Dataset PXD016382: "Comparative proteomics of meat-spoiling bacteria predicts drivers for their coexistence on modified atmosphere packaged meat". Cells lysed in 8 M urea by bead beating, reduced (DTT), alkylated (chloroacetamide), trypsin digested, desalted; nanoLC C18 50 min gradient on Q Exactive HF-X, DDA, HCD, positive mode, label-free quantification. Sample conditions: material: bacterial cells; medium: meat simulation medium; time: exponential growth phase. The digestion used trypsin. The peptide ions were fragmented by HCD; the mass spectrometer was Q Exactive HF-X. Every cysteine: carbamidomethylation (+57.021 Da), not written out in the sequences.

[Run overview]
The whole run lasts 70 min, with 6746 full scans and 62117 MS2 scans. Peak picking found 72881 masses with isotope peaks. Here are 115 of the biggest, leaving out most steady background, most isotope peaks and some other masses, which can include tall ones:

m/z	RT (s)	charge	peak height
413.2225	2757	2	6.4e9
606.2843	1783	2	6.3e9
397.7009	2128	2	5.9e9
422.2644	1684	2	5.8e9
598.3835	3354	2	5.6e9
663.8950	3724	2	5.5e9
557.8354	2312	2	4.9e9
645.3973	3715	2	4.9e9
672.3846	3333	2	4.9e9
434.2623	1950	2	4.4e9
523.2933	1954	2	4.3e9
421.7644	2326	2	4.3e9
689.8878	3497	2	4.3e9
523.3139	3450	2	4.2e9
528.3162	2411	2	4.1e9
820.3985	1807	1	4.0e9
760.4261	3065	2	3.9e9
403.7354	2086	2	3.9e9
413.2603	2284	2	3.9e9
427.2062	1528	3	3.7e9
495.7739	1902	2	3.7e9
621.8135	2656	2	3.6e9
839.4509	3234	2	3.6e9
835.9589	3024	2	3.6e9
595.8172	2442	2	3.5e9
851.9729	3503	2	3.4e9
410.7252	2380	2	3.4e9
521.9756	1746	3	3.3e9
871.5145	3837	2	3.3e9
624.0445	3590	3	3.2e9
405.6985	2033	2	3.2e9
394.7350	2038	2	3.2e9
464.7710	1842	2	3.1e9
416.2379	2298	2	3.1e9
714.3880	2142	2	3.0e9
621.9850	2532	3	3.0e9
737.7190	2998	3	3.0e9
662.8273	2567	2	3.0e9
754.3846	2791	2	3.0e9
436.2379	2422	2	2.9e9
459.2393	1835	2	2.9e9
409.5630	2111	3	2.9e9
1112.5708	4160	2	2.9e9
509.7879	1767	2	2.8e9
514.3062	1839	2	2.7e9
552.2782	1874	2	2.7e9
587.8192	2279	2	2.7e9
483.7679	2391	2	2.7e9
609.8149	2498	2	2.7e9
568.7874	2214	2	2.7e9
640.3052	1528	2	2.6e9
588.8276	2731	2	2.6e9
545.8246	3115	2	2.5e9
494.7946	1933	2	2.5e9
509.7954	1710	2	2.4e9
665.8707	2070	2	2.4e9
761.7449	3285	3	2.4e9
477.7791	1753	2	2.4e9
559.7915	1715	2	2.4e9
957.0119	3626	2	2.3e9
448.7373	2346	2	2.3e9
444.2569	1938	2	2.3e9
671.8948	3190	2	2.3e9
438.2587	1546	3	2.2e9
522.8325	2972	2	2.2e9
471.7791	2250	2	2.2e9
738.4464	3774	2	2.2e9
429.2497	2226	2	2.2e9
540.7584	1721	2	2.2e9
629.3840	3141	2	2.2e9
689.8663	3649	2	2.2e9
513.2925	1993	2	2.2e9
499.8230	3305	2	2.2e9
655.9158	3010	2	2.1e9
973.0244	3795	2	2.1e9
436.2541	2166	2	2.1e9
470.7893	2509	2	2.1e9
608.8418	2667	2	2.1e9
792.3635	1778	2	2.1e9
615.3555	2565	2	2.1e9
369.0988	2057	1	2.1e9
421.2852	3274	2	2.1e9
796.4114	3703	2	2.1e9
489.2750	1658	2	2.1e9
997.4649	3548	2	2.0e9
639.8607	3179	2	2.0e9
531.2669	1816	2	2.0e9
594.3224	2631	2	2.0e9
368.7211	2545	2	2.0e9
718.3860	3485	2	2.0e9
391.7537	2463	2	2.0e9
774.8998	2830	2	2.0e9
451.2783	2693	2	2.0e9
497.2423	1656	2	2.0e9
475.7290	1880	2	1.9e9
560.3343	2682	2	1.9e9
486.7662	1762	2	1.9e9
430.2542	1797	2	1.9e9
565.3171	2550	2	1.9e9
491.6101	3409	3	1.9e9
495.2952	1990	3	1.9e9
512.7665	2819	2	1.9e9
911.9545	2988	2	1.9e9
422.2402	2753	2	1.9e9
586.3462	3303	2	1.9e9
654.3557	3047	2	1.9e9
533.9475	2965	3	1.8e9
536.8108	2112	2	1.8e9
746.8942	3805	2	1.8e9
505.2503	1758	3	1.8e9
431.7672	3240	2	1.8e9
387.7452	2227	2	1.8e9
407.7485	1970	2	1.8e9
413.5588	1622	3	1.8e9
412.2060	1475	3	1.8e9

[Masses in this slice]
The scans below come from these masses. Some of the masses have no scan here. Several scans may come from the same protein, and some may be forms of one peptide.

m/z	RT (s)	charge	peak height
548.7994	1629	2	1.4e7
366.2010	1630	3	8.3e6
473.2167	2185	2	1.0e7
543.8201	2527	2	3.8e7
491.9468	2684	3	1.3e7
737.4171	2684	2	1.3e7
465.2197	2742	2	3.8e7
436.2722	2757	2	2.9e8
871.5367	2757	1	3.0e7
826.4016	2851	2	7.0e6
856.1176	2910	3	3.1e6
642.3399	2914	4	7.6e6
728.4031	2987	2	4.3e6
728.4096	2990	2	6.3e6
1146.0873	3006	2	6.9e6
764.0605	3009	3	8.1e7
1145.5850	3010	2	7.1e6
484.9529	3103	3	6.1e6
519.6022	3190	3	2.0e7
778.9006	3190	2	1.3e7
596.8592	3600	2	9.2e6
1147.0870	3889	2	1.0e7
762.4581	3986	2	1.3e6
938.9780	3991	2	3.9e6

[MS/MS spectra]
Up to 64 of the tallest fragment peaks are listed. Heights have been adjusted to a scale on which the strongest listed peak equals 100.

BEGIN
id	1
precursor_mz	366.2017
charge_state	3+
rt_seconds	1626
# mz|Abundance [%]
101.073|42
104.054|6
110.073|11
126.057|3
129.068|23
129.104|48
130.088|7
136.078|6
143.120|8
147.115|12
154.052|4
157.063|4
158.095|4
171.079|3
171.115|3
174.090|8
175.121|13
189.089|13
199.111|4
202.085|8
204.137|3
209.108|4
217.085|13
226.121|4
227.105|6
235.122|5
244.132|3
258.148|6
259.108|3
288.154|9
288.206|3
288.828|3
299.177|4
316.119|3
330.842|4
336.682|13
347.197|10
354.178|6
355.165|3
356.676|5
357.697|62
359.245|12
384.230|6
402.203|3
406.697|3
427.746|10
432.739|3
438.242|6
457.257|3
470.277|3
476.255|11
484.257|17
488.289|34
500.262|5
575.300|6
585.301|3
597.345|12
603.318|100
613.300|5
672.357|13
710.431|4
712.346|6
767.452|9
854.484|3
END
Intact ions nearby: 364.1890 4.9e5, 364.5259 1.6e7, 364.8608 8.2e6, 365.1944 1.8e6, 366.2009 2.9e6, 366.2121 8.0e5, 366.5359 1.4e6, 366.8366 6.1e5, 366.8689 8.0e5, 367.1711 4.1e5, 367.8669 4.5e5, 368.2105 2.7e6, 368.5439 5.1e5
Peak identities: 147.115 y1+ +K, 347.197 y3+ +AE, 484.257 y4+ +H, 597.345 y5+ +I, 299.177 y5++, 710.431 y6+ +L, 767.452 y7+ +G, 384.230 y7++, 854.484 y8+ +S, 427.746 y8++, 129.068 b2+ +GA, 129.104 y1-H2O+, 130.088 y1-NH3+, 258.148 y2-H2O+, 476.255 y9-NH3++, 101.073 a2+, 259.108 internal NSG, 110.073 imm H
Proposed peptide: GANSGLIHAEK
Certainty: very strong

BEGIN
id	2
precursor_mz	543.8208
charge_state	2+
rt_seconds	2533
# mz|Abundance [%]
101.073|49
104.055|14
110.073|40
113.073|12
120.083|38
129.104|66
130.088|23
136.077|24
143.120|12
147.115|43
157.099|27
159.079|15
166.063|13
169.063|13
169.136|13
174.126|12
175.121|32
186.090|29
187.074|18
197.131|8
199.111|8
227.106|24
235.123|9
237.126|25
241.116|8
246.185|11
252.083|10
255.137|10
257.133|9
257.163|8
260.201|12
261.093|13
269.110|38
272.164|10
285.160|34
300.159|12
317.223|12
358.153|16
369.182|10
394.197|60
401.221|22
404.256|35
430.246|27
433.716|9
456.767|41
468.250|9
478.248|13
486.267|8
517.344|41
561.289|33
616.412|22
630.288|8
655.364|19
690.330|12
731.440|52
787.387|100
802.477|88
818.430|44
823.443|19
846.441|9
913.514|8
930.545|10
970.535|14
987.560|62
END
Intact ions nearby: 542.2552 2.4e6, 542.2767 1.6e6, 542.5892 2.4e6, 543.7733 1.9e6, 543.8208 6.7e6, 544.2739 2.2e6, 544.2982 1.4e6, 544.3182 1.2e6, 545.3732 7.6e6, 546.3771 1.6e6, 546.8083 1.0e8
Peak identities: 147.115 y1+ +K, 246.185 y2+ +V, 317.223 y3+ +A, 404.256 y4+ +S, 517.344 y5+ +L, 616.412 y6+ +V, 731.440 y7+ +D, 802.477 y8+ +A, 930.545 y9+ +Q, 987.560 y10+ +G, 157.099 b2+ +VG, 285.160 b3+ +Q, 130.088 y1-NH3+, 913.514 y9-NH3+, 456.767 y9-H2O++, 970.535 y10-NH3+, 823.443 b9-H2O+, 129.104 a2+, 257.163 a3+, 272.164 internal LSA, 101.073 imm Q
Proposed peptide: VGQADVLSAVK
Certainty: very strong

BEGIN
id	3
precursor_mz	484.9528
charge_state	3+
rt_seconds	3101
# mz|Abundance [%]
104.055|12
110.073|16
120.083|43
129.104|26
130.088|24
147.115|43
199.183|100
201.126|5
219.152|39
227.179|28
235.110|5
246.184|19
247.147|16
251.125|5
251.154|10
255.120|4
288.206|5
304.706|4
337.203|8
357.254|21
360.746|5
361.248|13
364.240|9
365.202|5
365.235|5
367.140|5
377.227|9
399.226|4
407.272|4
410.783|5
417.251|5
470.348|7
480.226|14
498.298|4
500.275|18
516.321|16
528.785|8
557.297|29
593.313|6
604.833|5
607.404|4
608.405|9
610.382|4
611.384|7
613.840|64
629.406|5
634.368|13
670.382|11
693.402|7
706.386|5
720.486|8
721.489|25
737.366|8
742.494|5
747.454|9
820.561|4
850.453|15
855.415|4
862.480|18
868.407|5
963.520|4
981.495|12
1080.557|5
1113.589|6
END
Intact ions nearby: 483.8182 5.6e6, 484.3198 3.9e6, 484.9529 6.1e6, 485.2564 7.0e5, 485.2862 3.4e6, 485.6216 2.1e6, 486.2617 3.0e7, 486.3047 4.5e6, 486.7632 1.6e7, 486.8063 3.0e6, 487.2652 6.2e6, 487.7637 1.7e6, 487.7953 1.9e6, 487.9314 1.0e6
Peak identities: 147.115 y1+ +K, 246.184 y2+ +V, 377.227 y3+ +M, 634.368 y6+ +SGL, 747.454 y7+ +I, 862.480 y8+ +D, 500.275 y9++ +H, 528.785 y10++ +G, 1113.589 y11+ +G, 557.297 y11++, 613.840 y12++ +L, 670.382 y13++ +I, 227.179 b2+ +II, 129.104 y1-H2O+, 130.088 y1-NH3+, 604.833 y12-H2O++, 199.183 a2+, 201.126 internal IS, 367.140 internal GGHD, 104.055 imm M, 110.073 imm H
Proposed peptide: IILGGHDISGLMVK
Certainty: very strong

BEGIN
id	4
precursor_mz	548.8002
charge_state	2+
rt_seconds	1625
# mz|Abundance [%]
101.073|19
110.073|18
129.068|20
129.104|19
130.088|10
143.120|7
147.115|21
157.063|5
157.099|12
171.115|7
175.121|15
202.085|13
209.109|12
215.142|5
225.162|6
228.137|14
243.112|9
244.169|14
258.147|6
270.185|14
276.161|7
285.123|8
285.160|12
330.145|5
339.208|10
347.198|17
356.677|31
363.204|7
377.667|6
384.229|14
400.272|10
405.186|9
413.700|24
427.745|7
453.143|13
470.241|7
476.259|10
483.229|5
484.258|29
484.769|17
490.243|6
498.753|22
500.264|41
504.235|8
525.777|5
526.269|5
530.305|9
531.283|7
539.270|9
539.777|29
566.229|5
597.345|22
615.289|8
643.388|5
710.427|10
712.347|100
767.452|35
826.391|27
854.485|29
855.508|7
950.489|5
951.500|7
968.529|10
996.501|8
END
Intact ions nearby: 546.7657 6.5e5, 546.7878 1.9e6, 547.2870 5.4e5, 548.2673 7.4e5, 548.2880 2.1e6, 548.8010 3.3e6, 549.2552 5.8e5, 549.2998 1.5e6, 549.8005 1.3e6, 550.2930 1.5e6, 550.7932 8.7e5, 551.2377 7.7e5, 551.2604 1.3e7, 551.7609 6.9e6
Same neutral mass as scan 1, in a different charge state and at about the same time. Shared peaks include that scan's y3+, y4+, y5+, y6+, y7+, y7++, y8+ and y8++.
Peak identities: 147.115 y1+ +K, 276.161 y2+ +E, 347.198 y3+ +A, 484.258 y4+ +H, 597.345 y5+ +I, 710.427 y6+ +L, 767.452 y7+ +G, 384.229 y7++, 854.485 y8+ +S, 427.745 y8++, 968.529 y9+ +N, 484.769 y9++, 129.068 b2+ +GA, 243.112 b3+ +N, 330.145 b4+ +S, 950.489 b10+, 129.104 y1-H2O+, 130.088 y1-NH3+, 258.147 y2-H2O+, 951.500 y9-NH3+, 476.259 y9-NH3++, 483.229 b6-NH3+, 101.073 a2+, 110.073 imm H
Proposed peptide: GANSGLIHAEK
Certainty: very strong

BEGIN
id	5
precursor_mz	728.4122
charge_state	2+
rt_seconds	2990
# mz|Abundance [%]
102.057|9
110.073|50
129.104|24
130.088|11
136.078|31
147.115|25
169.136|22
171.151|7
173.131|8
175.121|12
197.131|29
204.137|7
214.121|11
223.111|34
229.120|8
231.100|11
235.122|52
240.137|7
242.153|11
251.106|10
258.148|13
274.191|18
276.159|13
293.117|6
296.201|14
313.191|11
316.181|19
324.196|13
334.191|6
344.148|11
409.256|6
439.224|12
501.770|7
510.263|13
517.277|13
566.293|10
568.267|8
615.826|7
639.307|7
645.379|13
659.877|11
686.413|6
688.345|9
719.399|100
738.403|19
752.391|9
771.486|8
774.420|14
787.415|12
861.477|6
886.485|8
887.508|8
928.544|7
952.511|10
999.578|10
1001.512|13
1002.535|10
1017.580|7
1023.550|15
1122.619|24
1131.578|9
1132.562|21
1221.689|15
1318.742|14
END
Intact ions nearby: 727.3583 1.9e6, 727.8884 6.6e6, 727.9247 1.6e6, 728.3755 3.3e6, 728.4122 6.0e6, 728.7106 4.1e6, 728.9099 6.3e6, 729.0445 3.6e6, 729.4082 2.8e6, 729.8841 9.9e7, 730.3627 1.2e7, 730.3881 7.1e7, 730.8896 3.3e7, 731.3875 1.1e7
Peak identities: 147.115 y1+ +K, 276.159 y2+ +E, 439.224 y3+ +Y, 510.263 y4+ +A, 639.307 y5+ +E, 752.391 y6+ +I, 952.511 y8+ +SI, 1023.550 y9+ +A, 1122.619 y10+ +V, 1221.689 y11+ +V, 1318.742 y12+ +P, 659.877 y12++, 235.122 b2+ +HP, 334.191 b3+ +V, 409.256 b8++, 1017.580 b10+ +EA, 129.104 y1-H2O+, 130.088 y1-NH3+, 258.148 y2-H2O+, 316.181 b3-H2O+, 686.413 b7-H2O+, 928.544 b9-H2O+, 999.578 b10-H2O+, 719.399 p-H2O++, 169.136 internal PV-CO, 197.131 internal PV, 293.117 internal YE, 296.201 internal PVV, 102.057 imm E, 110.073 imm H, 136.078 imm Y
Proposed peptide: HPVVASIIEAYEK
Certainty: strong

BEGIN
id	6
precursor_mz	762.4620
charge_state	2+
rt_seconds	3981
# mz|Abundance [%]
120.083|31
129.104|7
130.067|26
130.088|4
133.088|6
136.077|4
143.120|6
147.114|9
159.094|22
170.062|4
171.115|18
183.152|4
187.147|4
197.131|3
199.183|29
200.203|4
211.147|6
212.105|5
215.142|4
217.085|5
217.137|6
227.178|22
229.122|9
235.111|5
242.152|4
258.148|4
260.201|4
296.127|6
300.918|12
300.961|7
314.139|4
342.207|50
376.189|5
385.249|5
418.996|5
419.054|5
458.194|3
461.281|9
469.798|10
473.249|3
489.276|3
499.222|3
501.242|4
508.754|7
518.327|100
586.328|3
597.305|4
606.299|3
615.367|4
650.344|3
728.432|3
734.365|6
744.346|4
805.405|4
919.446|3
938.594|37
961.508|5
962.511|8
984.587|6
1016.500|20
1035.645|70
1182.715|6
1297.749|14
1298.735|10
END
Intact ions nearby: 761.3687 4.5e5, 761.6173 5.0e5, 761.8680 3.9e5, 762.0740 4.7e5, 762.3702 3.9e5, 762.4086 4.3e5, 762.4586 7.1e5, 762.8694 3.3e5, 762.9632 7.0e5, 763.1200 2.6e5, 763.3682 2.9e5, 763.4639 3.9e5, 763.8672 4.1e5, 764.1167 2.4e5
Peak identities: 615.367 y5+, 938.594 y8+ +PLL, 469.798 y8++, 1035.645 y9+ +P, 518.327 y9++, 1182.715 y10+ +F, 1297.749 y11+ +D, 227.178 b2+ +IL, 342.207 b3+ +D, 489.276 b4+ +F, 586.328 b5+ +P, 461.281 y8-NH3++, 199.183 a2+, 183.152 internal PL-CO, 211.147 internal PL, 229.122 internal LD, 376.189 internal LDF, 473.249 internal LDFP, 120.083 imm F
Proposed peptide: ILDFPPLLNLNVR
Certainty: very strong

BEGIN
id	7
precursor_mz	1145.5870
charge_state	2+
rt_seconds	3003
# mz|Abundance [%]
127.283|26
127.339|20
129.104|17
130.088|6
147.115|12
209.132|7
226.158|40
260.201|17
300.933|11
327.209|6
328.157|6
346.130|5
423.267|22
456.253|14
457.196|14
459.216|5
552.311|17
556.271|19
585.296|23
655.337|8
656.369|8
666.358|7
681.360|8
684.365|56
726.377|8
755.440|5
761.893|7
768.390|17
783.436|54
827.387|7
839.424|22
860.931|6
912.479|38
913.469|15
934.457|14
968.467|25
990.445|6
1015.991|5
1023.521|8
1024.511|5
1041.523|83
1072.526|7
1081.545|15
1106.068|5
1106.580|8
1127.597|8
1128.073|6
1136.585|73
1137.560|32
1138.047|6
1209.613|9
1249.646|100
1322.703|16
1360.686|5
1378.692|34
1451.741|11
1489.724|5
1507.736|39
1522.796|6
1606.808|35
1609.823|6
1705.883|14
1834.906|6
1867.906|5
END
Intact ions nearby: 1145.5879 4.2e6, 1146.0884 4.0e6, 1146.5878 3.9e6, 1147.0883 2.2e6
Peak identities: 147.115 y1+ +K, 260.201 y2+ +L, 423.267 y3+ +Y, 552.311 y4+ +E, 681.360 y5+ +E, 768.390 y6+ +S, 839.424 y7+ +A, 968.467 y8+ +E, 1081.545 y9+ +I, 1249.646 y11+ +PA, 1378.692 y12+ +E, 1507.736 y13+ +E, 1606.808 y14+ +V, 1705.883 y15+ +V, 1834.906 y16+ +E, 226.158 b2+ +KP, 327.209 b3+ +T, 456.253 b4+ +E, 585.296 b5+ +E, 684.365 b6+ +V, 783.436 b7+ +V, 912.479 b8+ +E, 1041.523 b9+ +E, 1209.613 b11+ +PA, 1322.703 b12+ +I, 1451.741 b13+ +E, 726.377 b13++, 1522.796 b14+ +A, 761.893 b14++, 1609.823 b15+ +S, 1867.906 b17+ +EE, 934.457 b17++, 1015.991 b18++ +Y, 1072.526 b19++ +L, 129.104 y1-H2O+, 130.088 y1-NH3+, 1360.686 y12-H2O+, 1489.724 y13-H2O+, 209.132 b2-NH3+, 666.358 b6-H2O+, 1023.521 b9-H2O+, 860.931 b16-H2O++, 656.369 a6+, 755.440 a7+, 1136.585 p-H2O++, 328.157 internal PTE, 346.130 internal SEE, 457.196 internal PTEE, 459.216 internal TEEV, 556.271 internal PTEEV, 655.337 internal PTEEVV
Proposed peptide: KPTEEVVEEPAIEASEEYLK
Certainty: very strong

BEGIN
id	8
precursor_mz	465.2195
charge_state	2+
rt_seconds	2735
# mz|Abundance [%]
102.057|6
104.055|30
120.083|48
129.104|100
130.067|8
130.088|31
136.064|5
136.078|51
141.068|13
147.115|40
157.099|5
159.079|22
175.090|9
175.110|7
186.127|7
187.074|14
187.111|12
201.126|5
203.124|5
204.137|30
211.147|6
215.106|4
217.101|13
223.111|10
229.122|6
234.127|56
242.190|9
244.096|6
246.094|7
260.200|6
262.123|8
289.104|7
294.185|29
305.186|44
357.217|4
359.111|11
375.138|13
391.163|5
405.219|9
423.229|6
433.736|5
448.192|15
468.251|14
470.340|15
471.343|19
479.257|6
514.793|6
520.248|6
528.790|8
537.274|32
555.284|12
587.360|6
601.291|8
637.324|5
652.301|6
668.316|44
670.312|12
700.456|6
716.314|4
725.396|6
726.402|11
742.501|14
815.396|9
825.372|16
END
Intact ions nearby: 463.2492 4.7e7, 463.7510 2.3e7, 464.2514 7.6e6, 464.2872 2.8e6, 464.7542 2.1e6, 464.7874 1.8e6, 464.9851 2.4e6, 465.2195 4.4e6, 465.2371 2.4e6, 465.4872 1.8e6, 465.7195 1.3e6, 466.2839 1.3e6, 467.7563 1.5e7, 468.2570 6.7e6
Peak identities: 147.115 y1+ +K, 294.185 y2+ +F, 423.229 y3+ +E, 537.274 y4+ +N, 668.316 y5+ +M, 262.123 b2+ +NF, 129.104 y1-H2O+, 130.088 y1-NH3+, 405.219 y3-H2O+, 520.248 y4-NH3+, 234.127 a2+, 375.138 internal MNE, 102.057 imm E, 104.055 imm M, 120.083 imm F
Proposed peptide: NFMNEFK
Certainty: very strong
Likely also present: IKDEDLKDVMDSYTGK, charge 4, m/z 464.99; its peaks: 204.137 y2+, 242.190 b2+, 305.186 y3+, 357.217 b3+, 468.251 y4+, 555.284 y5+, 601.291 b5+, 670.312 y6+

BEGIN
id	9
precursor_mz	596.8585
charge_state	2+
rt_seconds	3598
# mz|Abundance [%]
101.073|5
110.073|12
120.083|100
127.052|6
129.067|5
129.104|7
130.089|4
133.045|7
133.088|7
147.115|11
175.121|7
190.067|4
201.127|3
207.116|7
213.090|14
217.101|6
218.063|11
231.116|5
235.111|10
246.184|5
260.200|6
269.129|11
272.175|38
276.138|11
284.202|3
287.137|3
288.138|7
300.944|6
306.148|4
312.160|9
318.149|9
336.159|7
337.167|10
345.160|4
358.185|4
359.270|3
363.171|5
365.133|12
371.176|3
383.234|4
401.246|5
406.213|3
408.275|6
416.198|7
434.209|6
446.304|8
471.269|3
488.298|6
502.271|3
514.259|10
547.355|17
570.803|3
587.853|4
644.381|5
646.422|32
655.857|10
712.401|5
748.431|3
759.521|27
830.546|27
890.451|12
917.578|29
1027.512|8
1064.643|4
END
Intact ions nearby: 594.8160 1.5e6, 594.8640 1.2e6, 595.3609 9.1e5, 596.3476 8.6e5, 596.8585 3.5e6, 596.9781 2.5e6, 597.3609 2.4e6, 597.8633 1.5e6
Peak identities: 147.115 y1+ +K, 246.184 y2+ +V, 359.270 y3+ +L, 446.304 y4+ +S, 547.355 y5+ +T, 646.422 y6+ +V, 830.546 y8+ +AI, 917.578 y9+ +S, 1064.643 y10+ +F, 129.067 b2+ +GA, 276.138 b3+ +F, 363.171 b4+ +S, 434.209 b5+ +A, 129.104 y1-H2O+, 130.089 y1-NH3+, 345.160 b4-H2O+, 416.198 b5-H2O+, 101.073 a2+, 406.213 a5+, 587.853 p-H2O++, 201.127 internal VT, 207.116 internal FS-CO, 217.101 internal FS-H2O, 235.111 internal FS, 284.202 internal AIV, 288.138 internal AFS-H2O, 306.148 internal AFS, 401.246 internal IVTS, 120.083 imm F
Proposed peptide: GAFSAIVTSLVK
Certainty: very strong

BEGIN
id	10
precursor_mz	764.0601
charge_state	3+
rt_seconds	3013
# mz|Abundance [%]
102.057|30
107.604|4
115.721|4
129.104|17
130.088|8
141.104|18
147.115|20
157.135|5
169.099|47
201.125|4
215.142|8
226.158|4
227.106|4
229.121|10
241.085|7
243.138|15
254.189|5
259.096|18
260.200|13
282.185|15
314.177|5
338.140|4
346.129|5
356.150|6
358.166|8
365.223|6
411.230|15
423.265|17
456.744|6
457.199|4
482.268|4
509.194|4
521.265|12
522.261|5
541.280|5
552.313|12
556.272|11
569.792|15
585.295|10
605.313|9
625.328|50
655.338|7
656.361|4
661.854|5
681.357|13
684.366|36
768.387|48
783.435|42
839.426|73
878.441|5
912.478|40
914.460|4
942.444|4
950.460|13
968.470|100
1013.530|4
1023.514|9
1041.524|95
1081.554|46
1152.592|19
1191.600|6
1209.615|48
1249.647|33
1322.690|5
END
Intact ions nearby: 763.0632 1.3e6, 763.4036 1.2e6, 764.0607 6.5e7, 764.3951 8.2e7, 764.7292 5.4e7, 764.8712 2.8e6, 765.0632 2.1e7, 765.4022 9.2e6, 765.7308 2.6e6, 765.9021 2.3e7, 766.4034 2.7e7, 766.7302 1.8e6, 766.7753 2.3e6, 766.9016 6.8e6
The same neutral mass as scan 7, at another charge and at about the same time. Recurring here: scan 7's y3+, y4+, y5+, y6+, y7+, y8+, y9+ and y11+.
Peak identities: 147.115 y1+ +K, 260.200 y2+ +L, 423.265 y3+ +Y, 552.313 y4+ +E, 681.357 y5+ +E, 768.387 y6+ +S, 839.426 y7+ +A, 968.470 y8+ +E, 1081.554 y9+ +I, 541.280 y9++, 1152.592 y10+ +A, 1249.647 y11+ +P, 625.328 y11++, 226.158 b2+ +KP, 585.295 b5+ +TEE, 684.366 b6+ +V, 783.435 b7+ +V, 912.478 b8+ +E, 456.744 b8++, 1041.524 b9+ +E, 521.265 b9++, 569.792 b10++ +P, 1209.615 b11+ +A, 605.313 b11++, 1322.690 b12+ +I, 661.854 b12++, 129.104 y1-H2O+, 130.088 y1-NH3+, 950.460 y8-H2O+, 1023.514 b9-H2O+, 1191.600 b11-H2O+, 1013.530 a9+, 141.104 internal PA-CO, 169.099 internal PA, 201.125 internal EV-CO, 215.142 internal IE-CO, 227.106 internal EP, 229.121 internal EV, 241.085 internal EE-H2O, 243.138 internal IE, 259.096 internal EE, 282.185 internal PAI, 314.177 internal AIE, 338.140 internal EEP-H2O, 346.129 internal SEE, 356.150 internal EEP, 358.166 internal EEV, 411.230 internal EPAI, 457.199 internal PTEE, 482.268 internal PAIEA, 509.194 internal SEEY, 556.272 internal PTEEV, 655.338 internal PTEEVV, 102.057 imm E
Proposed peptide: KPTEEVVEEPAIEASEEYLK
Certainty: very strong

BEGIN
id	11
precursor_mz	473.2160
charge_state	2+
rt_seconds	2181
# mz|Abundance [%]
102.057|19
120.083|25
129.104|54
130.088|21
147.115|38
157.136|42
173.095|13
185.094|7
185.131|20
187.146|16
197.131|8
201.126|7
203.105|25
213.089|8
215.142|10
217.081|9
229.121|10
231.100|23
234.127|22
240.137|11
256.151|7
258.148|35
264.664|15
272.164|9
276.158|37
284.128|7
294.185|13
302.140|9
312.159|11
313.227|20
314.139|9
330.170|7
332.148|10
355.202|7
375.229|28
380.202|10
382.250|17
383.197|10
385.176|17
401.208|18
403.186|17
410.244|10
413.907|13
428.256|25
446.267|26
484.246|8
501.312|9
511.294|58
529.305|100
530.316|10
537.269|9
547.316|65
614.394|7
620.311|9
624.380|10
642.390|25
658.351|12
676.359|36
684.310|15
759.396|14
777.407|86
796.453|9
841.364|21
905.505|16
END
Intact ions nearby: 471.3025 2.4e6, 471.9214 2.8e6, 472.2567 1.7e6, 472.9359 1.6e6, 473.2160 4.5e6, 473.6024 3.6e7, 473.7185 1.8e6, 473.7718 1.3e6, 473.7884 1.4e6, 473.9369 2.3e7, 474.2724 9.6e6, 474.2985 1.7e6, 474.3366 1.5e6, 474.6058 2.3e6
Against scan 8, the neutral mass is about 15.99 Da heavier. Shared peaks include that scan's y1+, y2+ and y4+. Shifted by that mass: that scan's y5+ to 684.310.
Peak identities: 147.115 y1+ +K, 294.185 y2+ +F, 537.269 y4+ +NE, 684.310 y5+ +M[+15.9949], 130.088 y1-NH3+, 234.127 a2+, 120.083 imm F
Proposed peptide: NFM[+15.9949]NEFK
Certainty: strong

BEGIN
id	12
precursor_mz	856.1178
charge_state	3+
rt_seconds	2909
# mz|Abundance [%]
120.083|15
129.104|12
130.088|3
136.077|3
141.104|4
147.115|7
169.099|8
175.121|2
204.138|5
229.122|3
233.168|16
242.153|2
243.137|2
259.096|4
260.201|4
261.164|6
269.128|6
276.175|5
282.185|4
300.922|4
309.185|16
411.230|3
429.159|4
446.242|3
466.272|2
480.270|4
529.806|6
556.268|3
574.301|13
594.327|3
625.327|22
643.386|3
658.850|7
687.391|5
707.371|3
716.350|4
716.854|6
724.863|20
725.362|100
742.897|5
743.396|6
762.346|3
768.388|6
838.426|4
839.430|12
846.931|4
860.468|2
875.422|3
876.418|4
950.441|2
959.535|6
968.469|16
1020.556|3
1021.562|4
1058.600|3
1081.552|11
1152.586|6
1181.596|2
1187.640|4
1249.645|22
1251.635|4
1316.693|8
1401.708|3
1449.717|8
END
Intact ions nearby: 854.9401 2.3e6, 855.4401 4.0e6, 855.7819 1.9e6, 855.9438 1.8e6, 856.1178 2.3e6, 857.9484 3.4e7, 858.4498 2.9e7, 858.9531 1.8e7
Peak identities: 147.115 y1+ +K, 260.201 y2+ +L, 768.388 y6+, 839.430 y7+ +A, 968.469 y8+ +E, 1081.552 y9+ +I, 1152.586 y10+ +A, 1249.645 y11+ +P, 625.327 y11++, 276.175 b2+ +FK, 860.468 b7+, 959.535 b8+ +V, 480.270 b8++, 1058.600 b9+ +V, 529.806 b9++, 1187.640 b10+ +E, 594.327 b10++, 1316.693 b11+ +E, 658.850 b11++, 707.371 b12++ +P, 742.897 b13++ +A, 129.104 y1-H2O+, 130.088 y1-NH3+, 282.185 internal PAI, 411.230 internal EPAI, 556.268 internal PTEEV, 120.083 imm F, 136.077 imm Y, 743.396 b13++ isotope
Proposed peptide: FKKPTEEVVEEPAIEASEEYLK selected as M+1
Certainty: very strong

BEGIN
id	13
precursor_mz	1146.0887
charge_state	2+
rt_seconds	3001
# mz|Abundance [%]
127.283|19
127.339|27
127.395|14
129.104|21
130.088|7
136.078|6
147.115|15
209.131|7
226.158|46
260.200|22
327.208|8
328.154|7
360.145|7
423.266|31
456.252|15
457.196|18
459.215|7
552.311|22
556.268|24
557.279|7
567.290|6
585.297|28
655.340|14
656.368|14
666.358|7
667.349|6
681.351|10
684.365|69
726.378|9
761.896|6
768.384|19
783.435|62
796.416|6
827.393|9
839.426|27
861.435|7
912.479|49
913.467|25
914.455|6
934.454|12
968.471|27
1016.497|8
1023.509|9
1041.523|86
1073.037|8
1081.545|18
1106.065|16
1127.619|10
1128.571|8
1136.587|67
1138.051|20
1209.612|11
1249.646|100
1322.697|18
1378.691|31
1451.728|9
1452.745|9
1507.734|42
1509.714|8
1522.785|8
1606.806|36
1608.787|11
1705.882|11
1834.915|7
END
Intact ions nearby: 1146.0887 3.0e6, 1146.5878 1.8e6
Peak identities: 147.115 y1+ +K, 260.200 y2+ +L, 423.266 y3+ +Y, 552.311 y4+ +E, 681.351 y5+ +E, 768.384 y6+ +S, 839.426 y7+ +A, 968.471 y8+ +E, 1081.545 y9+ +I, 1249.646 y11+ +PA, 1378.691 y12+ +E, 1507.734 y13+ +E, 1606.806 y14+ +V, 1705.882 y15+ +V, 1834.915 y16+ +E, 226.158 b2+ +KP, 327.208 b3+ +T, 456.252 b4+ +E, 585.297 b5+ +E, 684.365 b6+ +V, 783.435 b7+ +V, 912.479 b8+ +E, 1041.523 b9+ +E, 1209.612 b11+ +PA, 1322.697 b12+ +I, 726.378 b13++ +E, 1522.785 b14+ +A, 761.896 b14++, 934.454 b17++ +SEE, 129.104 y1-H2O+, 130.088 y1-NH3+, 209.131 b2-NH3+, 567.290 b5-H2O+, 666.358 b6-H2O+, 1023.509 b9-H2O+, 656.368 a6+, 1136.587 p-H2O++, 328.154 internal PTE, 360.145 internal TEE, 457.196 internal PTEE, 459.215 internal TEEV, 556.268 internal PTEEV, 655.340 internal PTEEVV, 136.078 imm Y
Proposed peptide: KPTEEVVEEPAIEASEEYLK selected as M+1
Certainty: very strong

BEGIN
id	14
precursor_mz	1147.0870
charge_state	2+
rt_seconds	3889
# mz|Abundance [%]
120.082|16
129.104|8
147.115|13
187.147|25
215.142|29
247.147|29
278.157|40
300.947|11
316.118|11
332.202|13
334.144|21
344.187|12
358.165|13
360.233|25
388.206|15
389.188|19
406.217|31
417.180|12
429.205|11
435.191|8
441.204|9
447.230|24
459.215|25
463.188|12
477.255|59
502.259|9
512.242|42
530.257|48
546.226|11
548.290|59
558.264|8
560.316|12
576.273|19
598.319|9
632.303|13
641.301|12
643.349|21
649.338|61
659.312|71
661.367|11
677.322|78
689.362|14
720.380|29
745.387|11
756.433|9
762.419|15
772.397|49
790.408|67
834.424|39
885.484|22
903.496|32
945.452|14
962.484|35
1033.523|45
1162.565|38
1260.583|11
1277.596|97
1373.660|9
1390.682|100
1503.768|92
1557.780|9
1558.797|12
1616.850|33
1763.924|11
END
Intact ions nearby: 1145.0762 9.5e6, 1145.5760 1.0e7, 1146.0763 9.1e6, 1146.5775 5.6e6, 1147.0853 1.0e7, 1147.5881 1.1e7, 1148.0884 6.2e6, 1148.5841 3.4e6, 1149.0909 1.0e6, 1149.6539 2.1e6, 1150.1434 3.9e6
Peak identities: 147.115 y1+ +K, 278.157 y2+ +M, 406.217 y3+ +Q, 477.255 y4+ +A, 548.290 y5+ +A, 649.338 y6+ +T, 720.380 y7+ +A, 834.424 y8+ +N, 962.484 y9+ +Q, 1033.523 y10+ +A, 1162.565 y11+ +E, 1277.596 y12+ +D, 1390.682 y13+ +L, 1503.768 y14+ +I, 1616.850 y15+ +I, 1763.924 y16+ +F, 215.142 b2+ +TL, 344.187 b3+ +E, 459.215 b4+ +D, 530.257 b5+ +A, 677.322 b6+ +F, 790.408 b7+ +I, 903.496 b8+ +I, 129.104 y1-H2O+, 388.206 y3-H2O+, 389.188 y3-NH3+, 945.452 y9-NH3+, 1373.660 y13-NH3+, 441.204 b4-H2O+, 512.242 b5-H2O+, 659.312 b6-H2O+, 772.397 b7-H2O+, 885.484 b8-H2O+, 187.147 a2+, 502.259 a5+, 316.118 internal EDA, 332.202 internal AFI, 334.144 internal DAF, 358.165 internal LED, 429.205 internal LEDA, 447.230 internal DAFI, 463.188 internal EDAF, 120.082 imm F
Proposed peptide: TLEDAFIILDEAQNATAAQMK
Certainty: very strong

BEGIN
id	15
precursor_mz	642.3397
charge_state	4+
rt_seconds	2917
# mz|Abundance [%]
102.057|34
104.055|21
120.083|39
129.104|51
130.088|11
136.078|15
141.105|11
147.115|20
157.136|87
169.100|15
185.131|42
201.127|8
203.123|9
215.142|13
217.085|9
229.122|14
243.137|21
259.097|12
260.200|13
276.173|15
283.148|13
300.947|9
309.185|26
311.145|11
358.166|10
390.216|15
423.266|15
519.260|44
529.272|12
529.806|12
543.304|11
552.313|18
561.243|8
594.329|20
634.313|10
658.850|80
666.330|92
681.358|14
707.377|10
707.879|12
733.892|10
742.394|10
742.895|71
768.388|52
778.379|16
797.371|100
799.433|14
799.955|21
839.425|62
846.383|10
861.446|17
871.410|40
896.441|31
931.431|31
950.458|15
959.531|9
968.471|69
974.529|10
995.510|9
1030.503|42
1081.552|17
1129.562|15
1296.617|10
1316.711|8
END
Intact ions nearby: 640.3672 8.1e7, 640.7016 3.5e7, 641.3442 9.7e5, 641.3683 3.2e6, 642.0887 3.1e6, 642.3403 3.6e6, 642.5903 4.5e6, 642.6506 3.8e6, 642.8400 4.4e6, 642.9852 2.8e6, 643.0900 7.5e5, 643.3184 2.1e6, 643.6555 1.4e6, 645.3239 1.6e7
Peak identities: 147.115 y1+ +K, 260.200 y2+ +L, 423.266 y3+ +Y, 552.313 y4+ +E, 681.358 y5+ +E, 768.388 y6+ +S, 839.425 y7+ +A, 968.471 y8+ +E, 1081.552 y9+ +I, 276.173 b2+ +FK, 959.531 b8+, 529.806 b9++ +V, 594.329 b10++ +E, 658.850 b11++ +E, 707.377 b12++ +P, 742.895 b13++ +A, 799.433 b14++ +I, 129.104 y1-H2O+, 130.088 y1-NH3+, 950.458 y8-H2O+, 733.892 b13-H2O++, 358.166 internal EEV, 102.057 imm E, 120.083 imm F, 136.078 imm Y, 707.879 b12++ isotope
Proposed peptide: FKKPTEEVVEEPAIEASEEYLK selected as M+1
Certainty: very strong

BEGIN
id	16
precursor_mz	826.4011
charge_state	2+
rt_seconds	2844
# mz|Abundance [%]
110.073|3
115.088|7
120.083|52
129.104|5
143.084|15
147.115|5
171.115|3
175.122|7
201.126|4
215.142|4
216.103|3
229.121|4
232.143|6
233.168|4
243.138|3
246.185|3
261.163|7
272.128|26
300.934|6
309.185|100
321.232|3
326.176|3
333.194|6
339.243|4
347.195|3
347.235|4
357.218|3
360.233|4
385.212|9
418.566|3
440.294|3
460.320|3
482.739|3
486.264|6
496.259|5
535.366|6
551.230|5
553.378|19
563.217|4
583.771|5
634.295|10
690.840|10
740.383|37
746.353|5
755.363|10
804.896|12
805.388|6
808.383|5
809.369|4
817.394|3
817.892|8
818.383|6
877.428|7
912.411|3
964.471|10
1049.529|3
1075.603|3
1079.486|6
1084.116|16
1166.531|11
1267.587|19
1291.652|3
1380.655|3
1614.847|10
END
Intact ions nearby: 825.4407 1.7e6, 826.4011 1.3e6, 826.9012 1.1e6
Peak identities: none
Proposed peptide: no reliable match

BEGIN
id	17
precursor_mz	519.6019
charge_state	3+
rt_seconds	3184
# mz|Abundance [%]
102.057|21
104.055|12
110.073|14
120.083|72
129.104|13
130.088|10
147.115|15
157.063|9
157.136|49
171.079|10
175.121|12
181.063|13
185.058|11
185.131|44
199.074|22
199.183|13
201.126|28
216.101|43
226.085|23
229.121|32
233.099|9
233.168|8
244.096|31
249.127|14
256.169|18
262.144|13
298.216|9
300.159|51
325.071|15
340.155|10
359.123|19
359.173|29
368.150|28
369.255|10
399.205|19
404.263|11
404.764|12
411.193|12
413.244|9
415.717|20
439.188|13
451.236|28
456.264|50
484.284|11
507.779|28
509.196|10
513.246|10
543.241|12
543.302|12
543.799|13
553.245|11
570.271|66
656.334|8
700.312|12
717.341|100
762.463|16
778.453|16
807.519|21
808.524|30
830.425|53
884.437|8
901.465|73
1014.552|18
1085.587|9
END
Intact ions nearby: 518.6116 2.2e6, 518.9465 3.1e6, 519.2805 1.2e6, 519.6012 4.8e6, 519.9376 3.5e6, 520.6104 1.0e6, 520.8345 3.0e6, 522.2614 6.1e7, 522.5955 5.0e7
Peak identities: 147.115 y1+ +K, 262.144 y2+ +D, 399.205 y3+ +H, 513.246 y4+ +N, 570.271 y5+ +G, 717.341 y6+ +F, 359.173 y6++, 830.425 y7+ +L, 415.717 y7++, 901.465 y8+ +A, 451.236 y8++, 1014.552 y9+ +I, 507.779 y9++, 1085.587 y10+ +A, 543.302 y10++, 244.096 b2+ +NE, 359.123 b3+ +D, 656.334 b6+ +LAI, 129.104 y1-H2O+, 130.088 y1-NH3+, 553.245 y5-NH3+, 700.312 y6-NH3+, 884.437 y8-NH3+, 226.085 b2-H2O+, 216.101 a2+, 157.136 internal LA-CO, 185.131 internal LA, 201.126 internal DL-CO, 229.121 internal DL, 256.169 internal AIA, 298.216 internal LAI, 300.159 internal DLA, 369.255 internal LAIA, 413.244 internal DLAI, 102.057 imm E, 110.073 imm H, 120.083 imm F, 543.799 y10++ isotope
Proposed peptide: NEDLAIALFGNHDK
Certainty: very strong

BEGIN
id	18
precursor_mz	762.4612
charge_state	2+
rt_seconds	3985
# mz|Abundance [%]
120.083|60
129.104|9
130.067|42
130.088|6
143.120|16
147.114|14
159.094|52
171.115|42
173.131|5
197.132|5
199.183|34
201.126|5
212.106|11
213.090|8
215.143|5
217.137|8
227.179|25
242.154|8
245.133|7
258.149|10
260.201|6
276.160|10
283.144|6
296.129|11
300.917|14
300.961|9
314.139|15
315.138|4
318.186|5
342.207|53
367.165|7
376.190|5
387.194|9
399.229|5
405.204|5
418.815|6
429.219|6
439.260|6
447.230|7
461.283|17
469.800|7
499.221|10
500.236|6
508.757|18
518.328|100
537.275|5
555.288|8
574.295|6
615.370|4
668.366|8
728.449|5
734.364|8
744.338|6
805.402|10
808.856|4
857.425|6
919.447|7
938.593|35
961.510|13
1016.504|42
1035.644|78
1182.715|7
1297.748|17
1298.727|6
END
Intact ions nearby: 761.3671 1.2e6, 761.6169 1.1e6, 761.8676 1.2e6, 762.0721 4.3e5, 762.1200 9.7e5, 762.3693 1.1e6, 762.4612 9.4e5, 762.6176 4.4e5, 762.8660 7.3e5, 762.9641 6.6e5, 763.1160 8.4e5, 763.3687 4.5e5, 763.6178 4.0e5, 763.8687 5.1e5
Same precursor as scan 6 and at about the same time. Shared peaks include that scan's b3+, y5+, y8+, y8++, y9+, y9++, y10+ and y11+.
Peak identities: 615.370 y5+, 728.449 y6+ +L, 938.593 y8+ +PL, 469.800 y8++, 1035.644 y9+ +P, 518.328 y9++, 1182.715 y10+ +F, 1297.748 y11+ +D, 227.179 b2+ +IL, 342.207 b3+ +D, 461.283 y8-NH3++, 199.183 a2+, 217.137 internal FP-CO, 245.133 internal FP, 376.190 internal LDF, 120.083 imm F
Proposed peptide: ILDFPPLLNLNVR
Certainty: strong

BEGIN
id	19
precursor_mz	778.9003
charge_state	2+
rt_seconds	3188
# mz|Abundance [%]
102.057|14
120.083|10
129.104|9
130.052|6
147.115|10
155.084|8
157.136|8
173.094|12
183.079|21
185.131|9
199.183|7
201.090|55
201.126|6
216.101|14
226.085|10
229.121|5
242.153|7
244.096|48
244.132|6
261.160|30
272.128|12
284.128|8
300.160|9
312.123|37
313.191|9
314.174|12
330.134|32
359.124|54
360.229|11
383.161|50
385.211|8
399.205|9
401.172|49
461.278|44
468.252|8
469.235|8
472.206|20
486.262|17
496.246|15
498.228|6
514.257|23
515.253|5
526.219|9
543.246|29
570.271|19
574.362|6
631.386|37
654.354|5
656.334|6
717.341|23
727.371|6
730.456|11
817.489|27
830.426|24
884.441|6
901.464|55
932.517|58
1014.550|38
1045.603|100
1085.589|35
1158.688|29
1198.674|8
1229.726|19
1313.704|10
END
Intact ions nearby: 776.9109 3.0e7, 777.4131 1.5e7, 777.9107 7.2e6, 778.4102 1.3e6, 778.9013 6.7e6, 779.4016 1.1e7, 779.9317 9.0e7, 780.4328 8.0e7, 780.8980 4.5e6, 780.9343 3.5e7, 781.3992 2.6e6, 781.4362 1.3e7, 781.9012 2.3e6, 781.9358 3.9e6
Same neutral mass as scan 17, at another charge and at about the same time. Shared peaks include that scan's y1+, y3+, y5+, y6+, y7+, y8+, y9+ and y10+.
Peak identities: 147.115 y1+ +K, 399.205 y3+ +HD, 570.271 y5+ +GN, 717.341 y6+ +F, 830.426 y7+ +L, 901.464 y8+ +A, 1014.550 y9+ +I, 1085.589 y10+ +A, 1198.674 y11+ +L, 1313.704 y12+ +D, 244.096 b2+ +NE, 359.124 b3+ +D, 472.206 b4+ +L, 543.246 b5+ +A, 656.334 b6+ +I, 727.371 b7+ +A, 129.104 y1-H2O+, 244.132 y2-H2O+, 884.441 y8-NH3+, 226.085 b2-H2O+, 526.219 b5-NH3+, 216.101 a2+, 515.253 a5+, 300.160 internal DLA, 102.057 imm E, 120.083 imm F
Proposed peptide: NEDLAIALFGNHDK
Certainty: very strong

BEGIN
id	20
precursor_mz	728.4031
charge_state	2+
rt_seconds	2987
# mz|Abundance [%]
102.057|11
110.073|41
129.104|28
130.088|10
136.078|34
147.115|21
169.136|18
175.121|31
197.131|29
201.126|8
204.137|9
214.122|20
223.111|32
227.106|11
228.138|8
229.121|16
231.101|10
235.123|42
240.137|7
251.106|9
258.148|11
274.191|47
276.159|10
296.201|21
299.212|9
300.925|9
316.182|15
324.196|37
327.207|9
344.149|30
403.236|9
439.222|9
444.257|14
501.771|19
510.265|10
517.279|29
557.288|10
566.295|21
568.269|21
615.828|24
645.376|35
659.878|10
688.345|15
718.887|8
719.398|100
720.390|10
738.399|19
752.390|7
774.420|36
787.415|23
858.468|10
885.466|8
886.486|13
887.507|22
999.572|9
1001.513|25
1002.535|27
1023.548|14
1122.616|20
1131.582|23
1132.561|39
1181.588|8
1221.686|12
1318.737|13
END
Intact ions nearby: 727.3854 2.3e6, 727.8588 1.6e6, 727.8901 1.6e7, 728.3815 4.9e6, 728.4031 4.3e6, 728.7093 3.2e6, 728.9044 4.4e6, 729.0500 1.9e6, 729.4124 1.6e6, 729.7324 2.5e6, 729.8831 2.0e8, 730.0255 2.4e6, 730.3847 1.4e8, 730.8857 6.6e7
Same precursor as scan 5 and at about the same time. Shared peaks include scan 5's y3+, y4+, y6+, y9+, y10+, y11+, y12+ and y12++.
Peak identities: 147.115 y1+ +K, 276.159 y2+ +E, 439.222 y3+ +Y, 510.265 y4+ +A, 752.390 y6+ +IE, 1023.548 y9+ +ASI, 1122.616 y10+ +V, 1221.686 y11+ +V, 1318.737 y12+ +P, 659.878 y12++, 235.123 b2+ +HP, 129.104 y1-H2O+, 130.088 y1-NH3+, 258.148 y2-H2O+, 316.182 b3-H2O+, 999.572 b10-H2O+, 719.398 p-H2O++, 296.201 internal PVV, 102.057 imm E, 110.073 imm H, 136.078 imm Y
Proposed peptide: HPVVASIIEAYEK
Certainty: very strong

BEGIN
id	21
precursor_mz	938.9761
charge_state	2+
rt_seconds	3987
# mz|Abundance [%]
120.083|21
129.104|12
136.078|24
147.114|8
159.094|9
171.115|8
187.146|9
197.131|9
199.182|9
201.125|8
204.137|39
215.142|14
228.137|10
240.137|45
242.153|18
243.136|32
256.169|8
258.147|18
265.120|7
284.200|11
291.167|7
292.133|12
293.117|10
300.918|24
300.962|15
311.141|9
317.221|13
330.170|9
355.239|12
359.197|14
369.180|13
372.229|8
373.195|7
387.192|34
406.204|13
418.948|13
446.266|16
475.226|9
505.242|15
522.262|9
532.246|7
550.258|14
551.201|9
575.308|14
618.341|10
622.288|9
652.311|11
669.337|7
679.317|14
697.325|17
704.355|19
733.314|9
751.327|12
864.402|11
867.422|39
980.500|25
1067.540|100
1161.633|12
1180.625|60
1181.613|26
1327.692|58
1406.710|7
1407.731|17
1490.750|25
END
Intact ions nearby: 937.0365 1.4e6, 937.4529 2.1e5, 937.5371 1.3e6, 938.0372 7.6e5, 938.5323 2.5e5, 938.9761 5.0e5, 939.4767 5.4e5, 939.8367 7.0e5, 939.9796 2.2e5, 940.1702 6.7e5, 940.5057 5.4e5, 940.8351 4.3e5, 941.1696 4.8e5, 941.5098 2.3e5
Peak identities: 147.114 y1+ +K, 204.137 y2+ +G, 317.221 y3+ +I, 446.266 y4+ +E, 575.308 y5+ +E, 704.355 y6+ +E, 867.422 y7+ +Y, 980.500 y8+ +L, 1067.540 y9+ +S, 1180.625 y10+ +I, 1327.692 y11+ +F, 1490.750 y12+ +Y, 258.147 b3+ +GSL, 387.192 b4+ +E, 550.258 b5+ +Y, 697.325 b6+ +F, 129.104 y1-H2O+, 240.137 b3-H2O+, 369.180 b4-H2O+, 532.246 b5-H2O+, 679.317 b6-H2O+, 359.197 a4+, 522.262 a5+, 171.115 internal IG, 201.125 internal SL, 215.142 internal LE-CO, 243.136 internal LE, 265.120 internal EY-CO, 293.117 internal EY, 311.141 internal YF, 330.170 internal SLE, 406.204 internal LEY, 551.201 internal YEEE, 120.083 imm F, 136.078 imm Y
Proposed peptide: GSLEYFISLYEEEIGK
Certainty: very strong

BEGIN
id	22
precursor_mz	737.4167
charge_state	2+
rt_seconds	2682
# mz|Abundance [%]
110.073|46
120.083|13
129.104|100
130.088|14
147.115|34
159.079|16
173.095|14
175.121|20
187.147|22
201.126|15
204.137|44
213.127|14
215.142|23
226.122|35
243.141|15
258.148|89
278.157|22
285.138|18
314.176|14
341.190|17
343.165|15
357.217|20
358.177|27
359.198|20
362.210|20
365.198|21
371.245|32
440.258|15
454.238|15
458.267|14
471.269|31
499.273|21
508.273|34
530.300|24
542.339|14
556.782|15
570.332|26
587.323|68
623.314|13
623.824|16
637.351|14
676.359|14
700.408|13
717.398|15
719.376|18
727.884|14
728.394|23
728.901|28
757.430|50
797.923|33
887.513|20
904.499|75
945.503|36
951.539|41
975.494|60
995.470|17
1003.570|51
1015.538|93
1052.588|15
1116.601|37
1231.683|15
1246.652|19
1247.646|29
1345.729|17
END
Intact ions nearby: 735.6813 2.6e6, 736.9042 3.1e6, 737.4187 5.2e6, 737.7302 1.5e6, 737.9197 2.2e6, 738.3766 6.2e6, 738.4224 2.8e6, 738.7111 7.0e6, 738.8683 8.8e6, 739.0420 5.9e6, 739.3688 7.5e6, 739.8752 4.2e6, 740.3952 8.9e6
Peak identities: 147.115 y1+ +K, 204.137 y2+ +G, 362.210 y4+ +GT, 530.300 y6+ +PA, 587.323 y7+ +G, 700.408 y8+ +I, 757.430 y9+ +G, 904.499 y10+ +F, 1003.570 y11+ +V, 1231.683 y13+ +DI, 1345.729 y14+ +N, 358.177 b3+ +KND, 570.332 b5+ +IV, 717.398 b6+ +F, 887.513 b8+ +GI, 129.104 y1-H2O+, 130.088 y1-NH3+, 226.122 b2-NH3+, 454.238 b4-NH3+, 542.339 a5+, 728.901 p-NH3++, 343.165 internal NDI, 120.083 imm F
Proposed peptide: KNDIVFGIGPAGTGK
Certainty: very strong

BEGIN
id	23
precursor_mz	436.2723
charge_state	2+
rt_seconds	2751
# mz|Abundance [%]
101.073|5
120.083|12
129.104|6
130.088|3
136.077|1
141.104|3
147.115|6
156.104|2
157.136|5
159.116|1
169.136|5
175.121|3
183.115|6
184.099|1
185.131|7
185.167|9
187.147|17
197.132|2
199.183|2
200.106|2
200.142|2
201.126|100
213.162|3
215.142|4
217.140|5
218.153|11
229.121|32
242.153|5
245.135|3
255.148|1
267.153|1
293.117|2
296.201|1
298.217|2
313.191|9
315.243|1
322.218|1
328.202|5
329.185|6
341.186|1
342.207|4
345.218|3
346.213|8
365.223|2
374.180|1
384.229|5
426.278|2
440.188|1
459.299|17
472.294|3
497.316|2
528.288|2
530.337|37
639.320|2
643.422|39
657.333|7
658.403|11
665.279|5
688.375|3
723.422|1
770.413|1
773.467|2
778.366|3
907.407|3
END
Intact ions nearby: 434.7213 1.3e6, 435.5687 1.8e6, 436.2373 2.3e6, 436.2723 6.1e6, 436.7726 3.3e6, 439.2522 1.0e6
Peak identities: 147.115 y1+ +K, 218.153 y2+ +A, 346.213 y3+ +Q, 459.299 y4+ +L, 530.337 y5+ +A, 643.422 y6+ +L, 322.218 y6++, 229.121 b2+ +DL, 342.207 b3+ +L, 129.104 y1-H2O+, 130.088 y1-NH3+, 200.142 y2-H2O+, 328.202 y3-H2O+, 329.185 y3-NH3+, 201.126 a2+, 157.136 internal LA-CO, 185.131 internal LA, 200.106 internal QA, 242.153 internal LQ, 298.217 internal LLA, 313.191 internal ALQ, 384.229 internal ALQA, 426.278 internal LALQ, 101.073 imm Q
Proposed peptide: DLLALQAK
Certainty: very strong

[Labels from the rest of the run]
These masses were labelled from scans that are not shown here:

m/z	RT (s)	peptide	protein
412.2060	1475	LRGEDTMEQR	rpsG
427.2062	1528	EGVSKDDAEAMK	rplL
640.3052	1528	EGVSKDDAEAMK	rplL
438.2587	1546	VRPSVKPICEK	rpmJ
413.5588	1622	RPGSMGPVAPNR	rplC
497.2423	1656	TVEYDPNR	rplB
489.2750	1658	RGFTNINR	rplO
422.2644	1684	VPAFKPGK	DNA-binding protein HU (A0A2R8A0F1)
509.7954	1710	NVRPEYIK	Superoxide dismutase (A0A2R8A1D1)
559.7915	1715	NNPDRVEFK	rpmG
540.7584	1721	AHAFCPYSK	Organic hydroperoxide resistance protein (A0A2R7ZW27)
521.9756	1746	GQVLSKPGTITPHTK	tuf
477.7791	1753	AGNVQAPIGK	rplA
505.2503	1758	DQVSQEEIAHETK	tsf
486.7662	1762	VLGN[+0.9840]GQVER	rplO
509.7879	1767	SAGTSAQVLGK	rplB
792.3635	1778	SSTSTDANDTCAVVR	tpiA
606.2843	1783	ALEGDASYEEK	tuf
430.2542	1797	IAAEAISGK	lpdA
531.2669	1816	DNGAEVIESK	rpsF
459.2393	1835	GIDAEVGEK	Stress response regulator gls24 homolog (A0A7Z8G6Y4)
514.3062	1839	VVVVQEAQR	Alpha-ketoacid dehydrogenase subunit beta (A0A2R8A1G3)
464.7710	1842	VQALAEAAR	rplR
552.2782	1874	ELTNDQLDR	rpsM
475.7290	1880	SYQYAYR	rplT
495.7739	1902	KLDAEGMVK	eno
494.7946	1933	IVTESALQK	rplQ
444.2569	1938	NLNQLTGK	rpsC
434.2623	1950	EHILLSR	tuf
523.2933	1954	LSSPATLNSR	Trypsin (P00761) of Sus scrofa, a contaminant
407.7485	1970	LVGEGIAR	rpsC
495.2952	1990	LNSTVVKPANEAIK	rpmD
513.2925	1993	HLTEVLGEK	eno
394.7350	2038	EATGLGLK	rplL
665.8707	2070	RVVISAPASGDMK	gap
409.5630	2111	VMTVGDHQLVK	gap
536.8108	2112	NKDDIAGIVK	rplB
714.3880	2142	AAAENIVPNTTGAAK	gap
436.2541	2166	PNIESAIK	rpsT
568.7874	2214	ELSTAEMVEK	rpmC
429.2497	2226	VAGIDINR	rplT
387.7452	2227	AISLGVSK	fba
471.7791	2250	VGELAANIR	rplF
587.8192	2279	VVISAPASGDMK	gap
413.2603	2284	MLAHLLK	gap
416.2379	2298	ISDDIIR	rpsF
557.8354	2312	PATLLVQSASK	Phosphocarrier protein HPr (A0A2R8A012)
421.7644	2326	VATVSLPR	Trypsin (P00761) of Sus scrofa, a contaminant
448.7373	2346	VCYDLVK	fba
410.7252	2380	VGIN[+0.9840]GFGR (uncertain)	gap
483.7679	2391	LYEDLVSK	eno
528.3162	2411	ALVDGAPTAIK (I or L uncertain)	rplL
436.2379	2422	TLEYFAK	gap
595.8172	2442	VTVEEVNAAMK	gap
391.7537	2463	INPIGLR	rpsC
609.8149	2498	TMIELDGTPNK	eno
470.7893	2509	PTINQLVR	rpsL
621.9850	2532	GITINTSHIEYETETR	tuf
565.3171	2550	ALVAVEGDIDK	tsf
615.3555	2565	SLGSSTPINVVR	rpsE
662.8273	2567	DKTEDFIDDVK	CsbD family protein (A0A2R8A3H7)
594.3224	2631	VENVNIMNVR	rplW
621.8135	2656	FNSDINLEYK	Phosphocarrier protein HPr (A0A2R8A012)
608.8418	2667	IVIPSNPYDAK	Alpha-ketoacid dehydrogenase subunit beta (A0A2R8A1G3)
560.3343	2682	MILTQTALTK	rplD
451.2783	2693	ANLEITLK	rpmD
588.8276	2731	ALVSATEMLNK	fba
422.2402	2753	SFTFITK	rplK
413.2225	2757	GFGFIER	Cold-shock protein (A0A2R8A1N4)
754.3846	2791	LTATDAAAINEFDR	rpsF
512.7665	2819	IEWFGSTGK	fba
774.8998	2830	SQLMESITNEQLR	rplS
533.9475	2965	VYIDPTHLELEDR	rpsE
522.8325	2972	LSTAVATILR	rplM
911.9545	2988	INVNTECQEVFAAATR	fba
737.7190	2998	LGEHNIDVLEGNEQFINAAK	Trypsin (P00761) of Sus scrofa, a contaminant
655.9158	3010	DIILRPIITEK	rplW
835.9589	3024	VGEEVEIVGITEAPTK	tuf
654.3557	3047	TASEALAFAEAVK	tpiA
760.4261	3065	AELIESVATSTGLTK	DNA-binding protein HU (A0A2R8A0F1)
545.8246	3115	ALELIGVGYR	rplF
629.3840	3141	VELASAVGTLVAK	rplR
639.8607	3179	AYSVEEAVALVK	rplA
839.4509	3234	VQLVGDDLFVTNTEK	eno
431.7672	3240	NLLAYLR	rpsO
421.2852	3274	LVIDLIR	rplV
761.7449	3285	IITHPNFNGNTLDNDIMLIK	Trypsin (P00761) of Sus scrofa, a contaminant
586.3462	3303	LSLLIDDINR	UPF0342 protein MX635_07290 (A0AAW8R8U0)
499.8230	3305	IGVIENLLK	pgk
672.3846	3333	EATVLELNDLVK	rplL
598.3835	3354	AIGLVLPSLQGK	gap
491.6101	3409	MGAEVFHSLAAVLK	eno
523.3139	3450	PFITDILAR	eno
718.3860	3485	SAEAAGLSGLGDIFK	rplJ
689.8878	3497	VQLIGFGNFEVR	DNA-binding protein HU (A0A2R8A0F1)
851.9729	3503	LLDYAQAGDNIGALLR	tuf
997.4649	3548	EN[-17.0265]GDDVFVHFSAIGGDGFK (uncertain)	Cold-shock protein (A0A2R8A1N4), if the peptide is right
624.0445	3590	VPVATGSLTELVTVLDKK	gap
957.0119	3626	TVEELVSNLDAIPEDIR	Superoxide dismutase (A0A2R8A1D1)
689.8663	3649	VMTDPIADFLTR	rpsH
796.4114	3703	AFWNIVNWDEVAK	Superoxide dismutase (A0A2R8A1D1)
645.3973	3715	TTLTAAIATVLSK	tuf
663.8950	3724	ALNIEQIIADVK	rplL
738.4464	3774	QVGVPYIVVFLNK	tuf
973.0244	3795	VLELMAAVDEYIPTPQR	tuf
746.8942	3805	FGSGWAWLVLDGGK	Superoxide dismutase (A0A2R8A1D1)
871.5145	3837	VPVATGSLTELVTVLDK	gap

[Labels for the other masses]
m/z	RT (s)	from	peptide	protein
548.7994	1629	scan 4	GANSGLIHAEK	PhoH-like protein (A0A2R8A032)
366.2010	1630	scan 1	GANSGLIHAEK	PhoH-like protein (A0A2R8A032)
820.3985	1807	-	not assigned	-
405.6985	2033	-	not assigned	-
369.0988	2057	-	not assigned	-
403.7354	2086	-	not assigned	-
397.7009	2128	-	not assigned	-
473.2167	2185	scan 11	NFM[+15.9949]NEFK	mscL
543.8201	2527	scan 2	VGQADVLSAVK	PhoH-like protein (A0A2R8A032)
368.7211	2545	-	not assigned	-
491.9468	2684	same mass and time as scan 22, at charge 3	KNDIVFGIGPAGTGK	PhoH-like protein (A0A2R8A032)
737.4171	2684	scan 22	KNDIVFGIGPAGTGK	PhoH-like protein (A0A2R8A032)
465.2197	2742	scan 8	NFMNEFK	mscL
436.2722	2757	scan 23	DLLALQAK	mscL
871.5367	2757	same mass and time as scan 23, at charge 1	DLLALQAK	mscL
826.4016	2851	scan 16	not assigned	-
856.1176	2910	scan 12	FKKPTEEVVEEPAIEASEEYLK selected as M+1	mscL
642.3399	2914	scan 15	FKKPTEEVVEEPAIEASEEYLK selected as M+1	mscL
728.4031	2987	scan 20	HPVVASIIEAYEK	PhoH-like protein (A0A2R8A032)
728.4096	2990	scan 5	HPVVASIIEAYEK	PhoH-like protein (A0A2R8A032)
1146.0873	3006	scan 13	KPTEEVVEEPAIEASEEYLK selected as M+1	mscL
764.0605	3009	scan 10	KPTEEVVEEPAIEASEEYLK	mscL
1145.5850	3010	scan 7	KPTEEVVEEPAIEASEEYLK	mscL
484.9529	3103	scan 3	IILGGHDISGLMVK	mscL
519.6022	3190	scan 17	NEDLAIALFGNHDK	PhoH-like protein (A0A2R8A032)
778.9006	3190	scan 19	NEDLAIALFGNHDK	PhoH-like protein (A0A2R8A032)
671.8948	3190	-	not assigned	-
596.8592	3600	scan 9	GAFSAIVTSLVK	mscL
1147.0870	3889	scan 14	TLEDAFIILDEAQNATAAQMK	PhoH-like protein (A0A2R8A032)
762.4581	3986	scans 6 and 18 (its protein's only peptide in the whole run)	ILDFPPLLNLNVR	ROK family protein (A0AAW8R8Y7) (rests on one peptide)
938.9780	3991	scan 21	GSLEYFISLYEEEIGK	PhoH-like protein (A0A2R8A032)
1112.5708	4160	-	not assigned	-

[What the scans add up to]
- Scans 1, 2, 4, 5, 14, 17, 19, 20, 21 and 22: 7 peptides of PhoH-like protein (CKN69_09720, A0A2R8A032). These scans cover residues 15-28, 77-87, 92-107, 130-144, 229-249, 275-285 and 306-318 of its 332 residues.
- Scans 3, 7, 8, 9, 10, 11, 12, 13, 15 and 23: 6 peptides of Large-conductance mechanosensitive channel (mscL, A0A2R8A3B7). These scans cover residues 4-10, 29-40, 49-62, 101-122 and 126-133 of its 138 residues.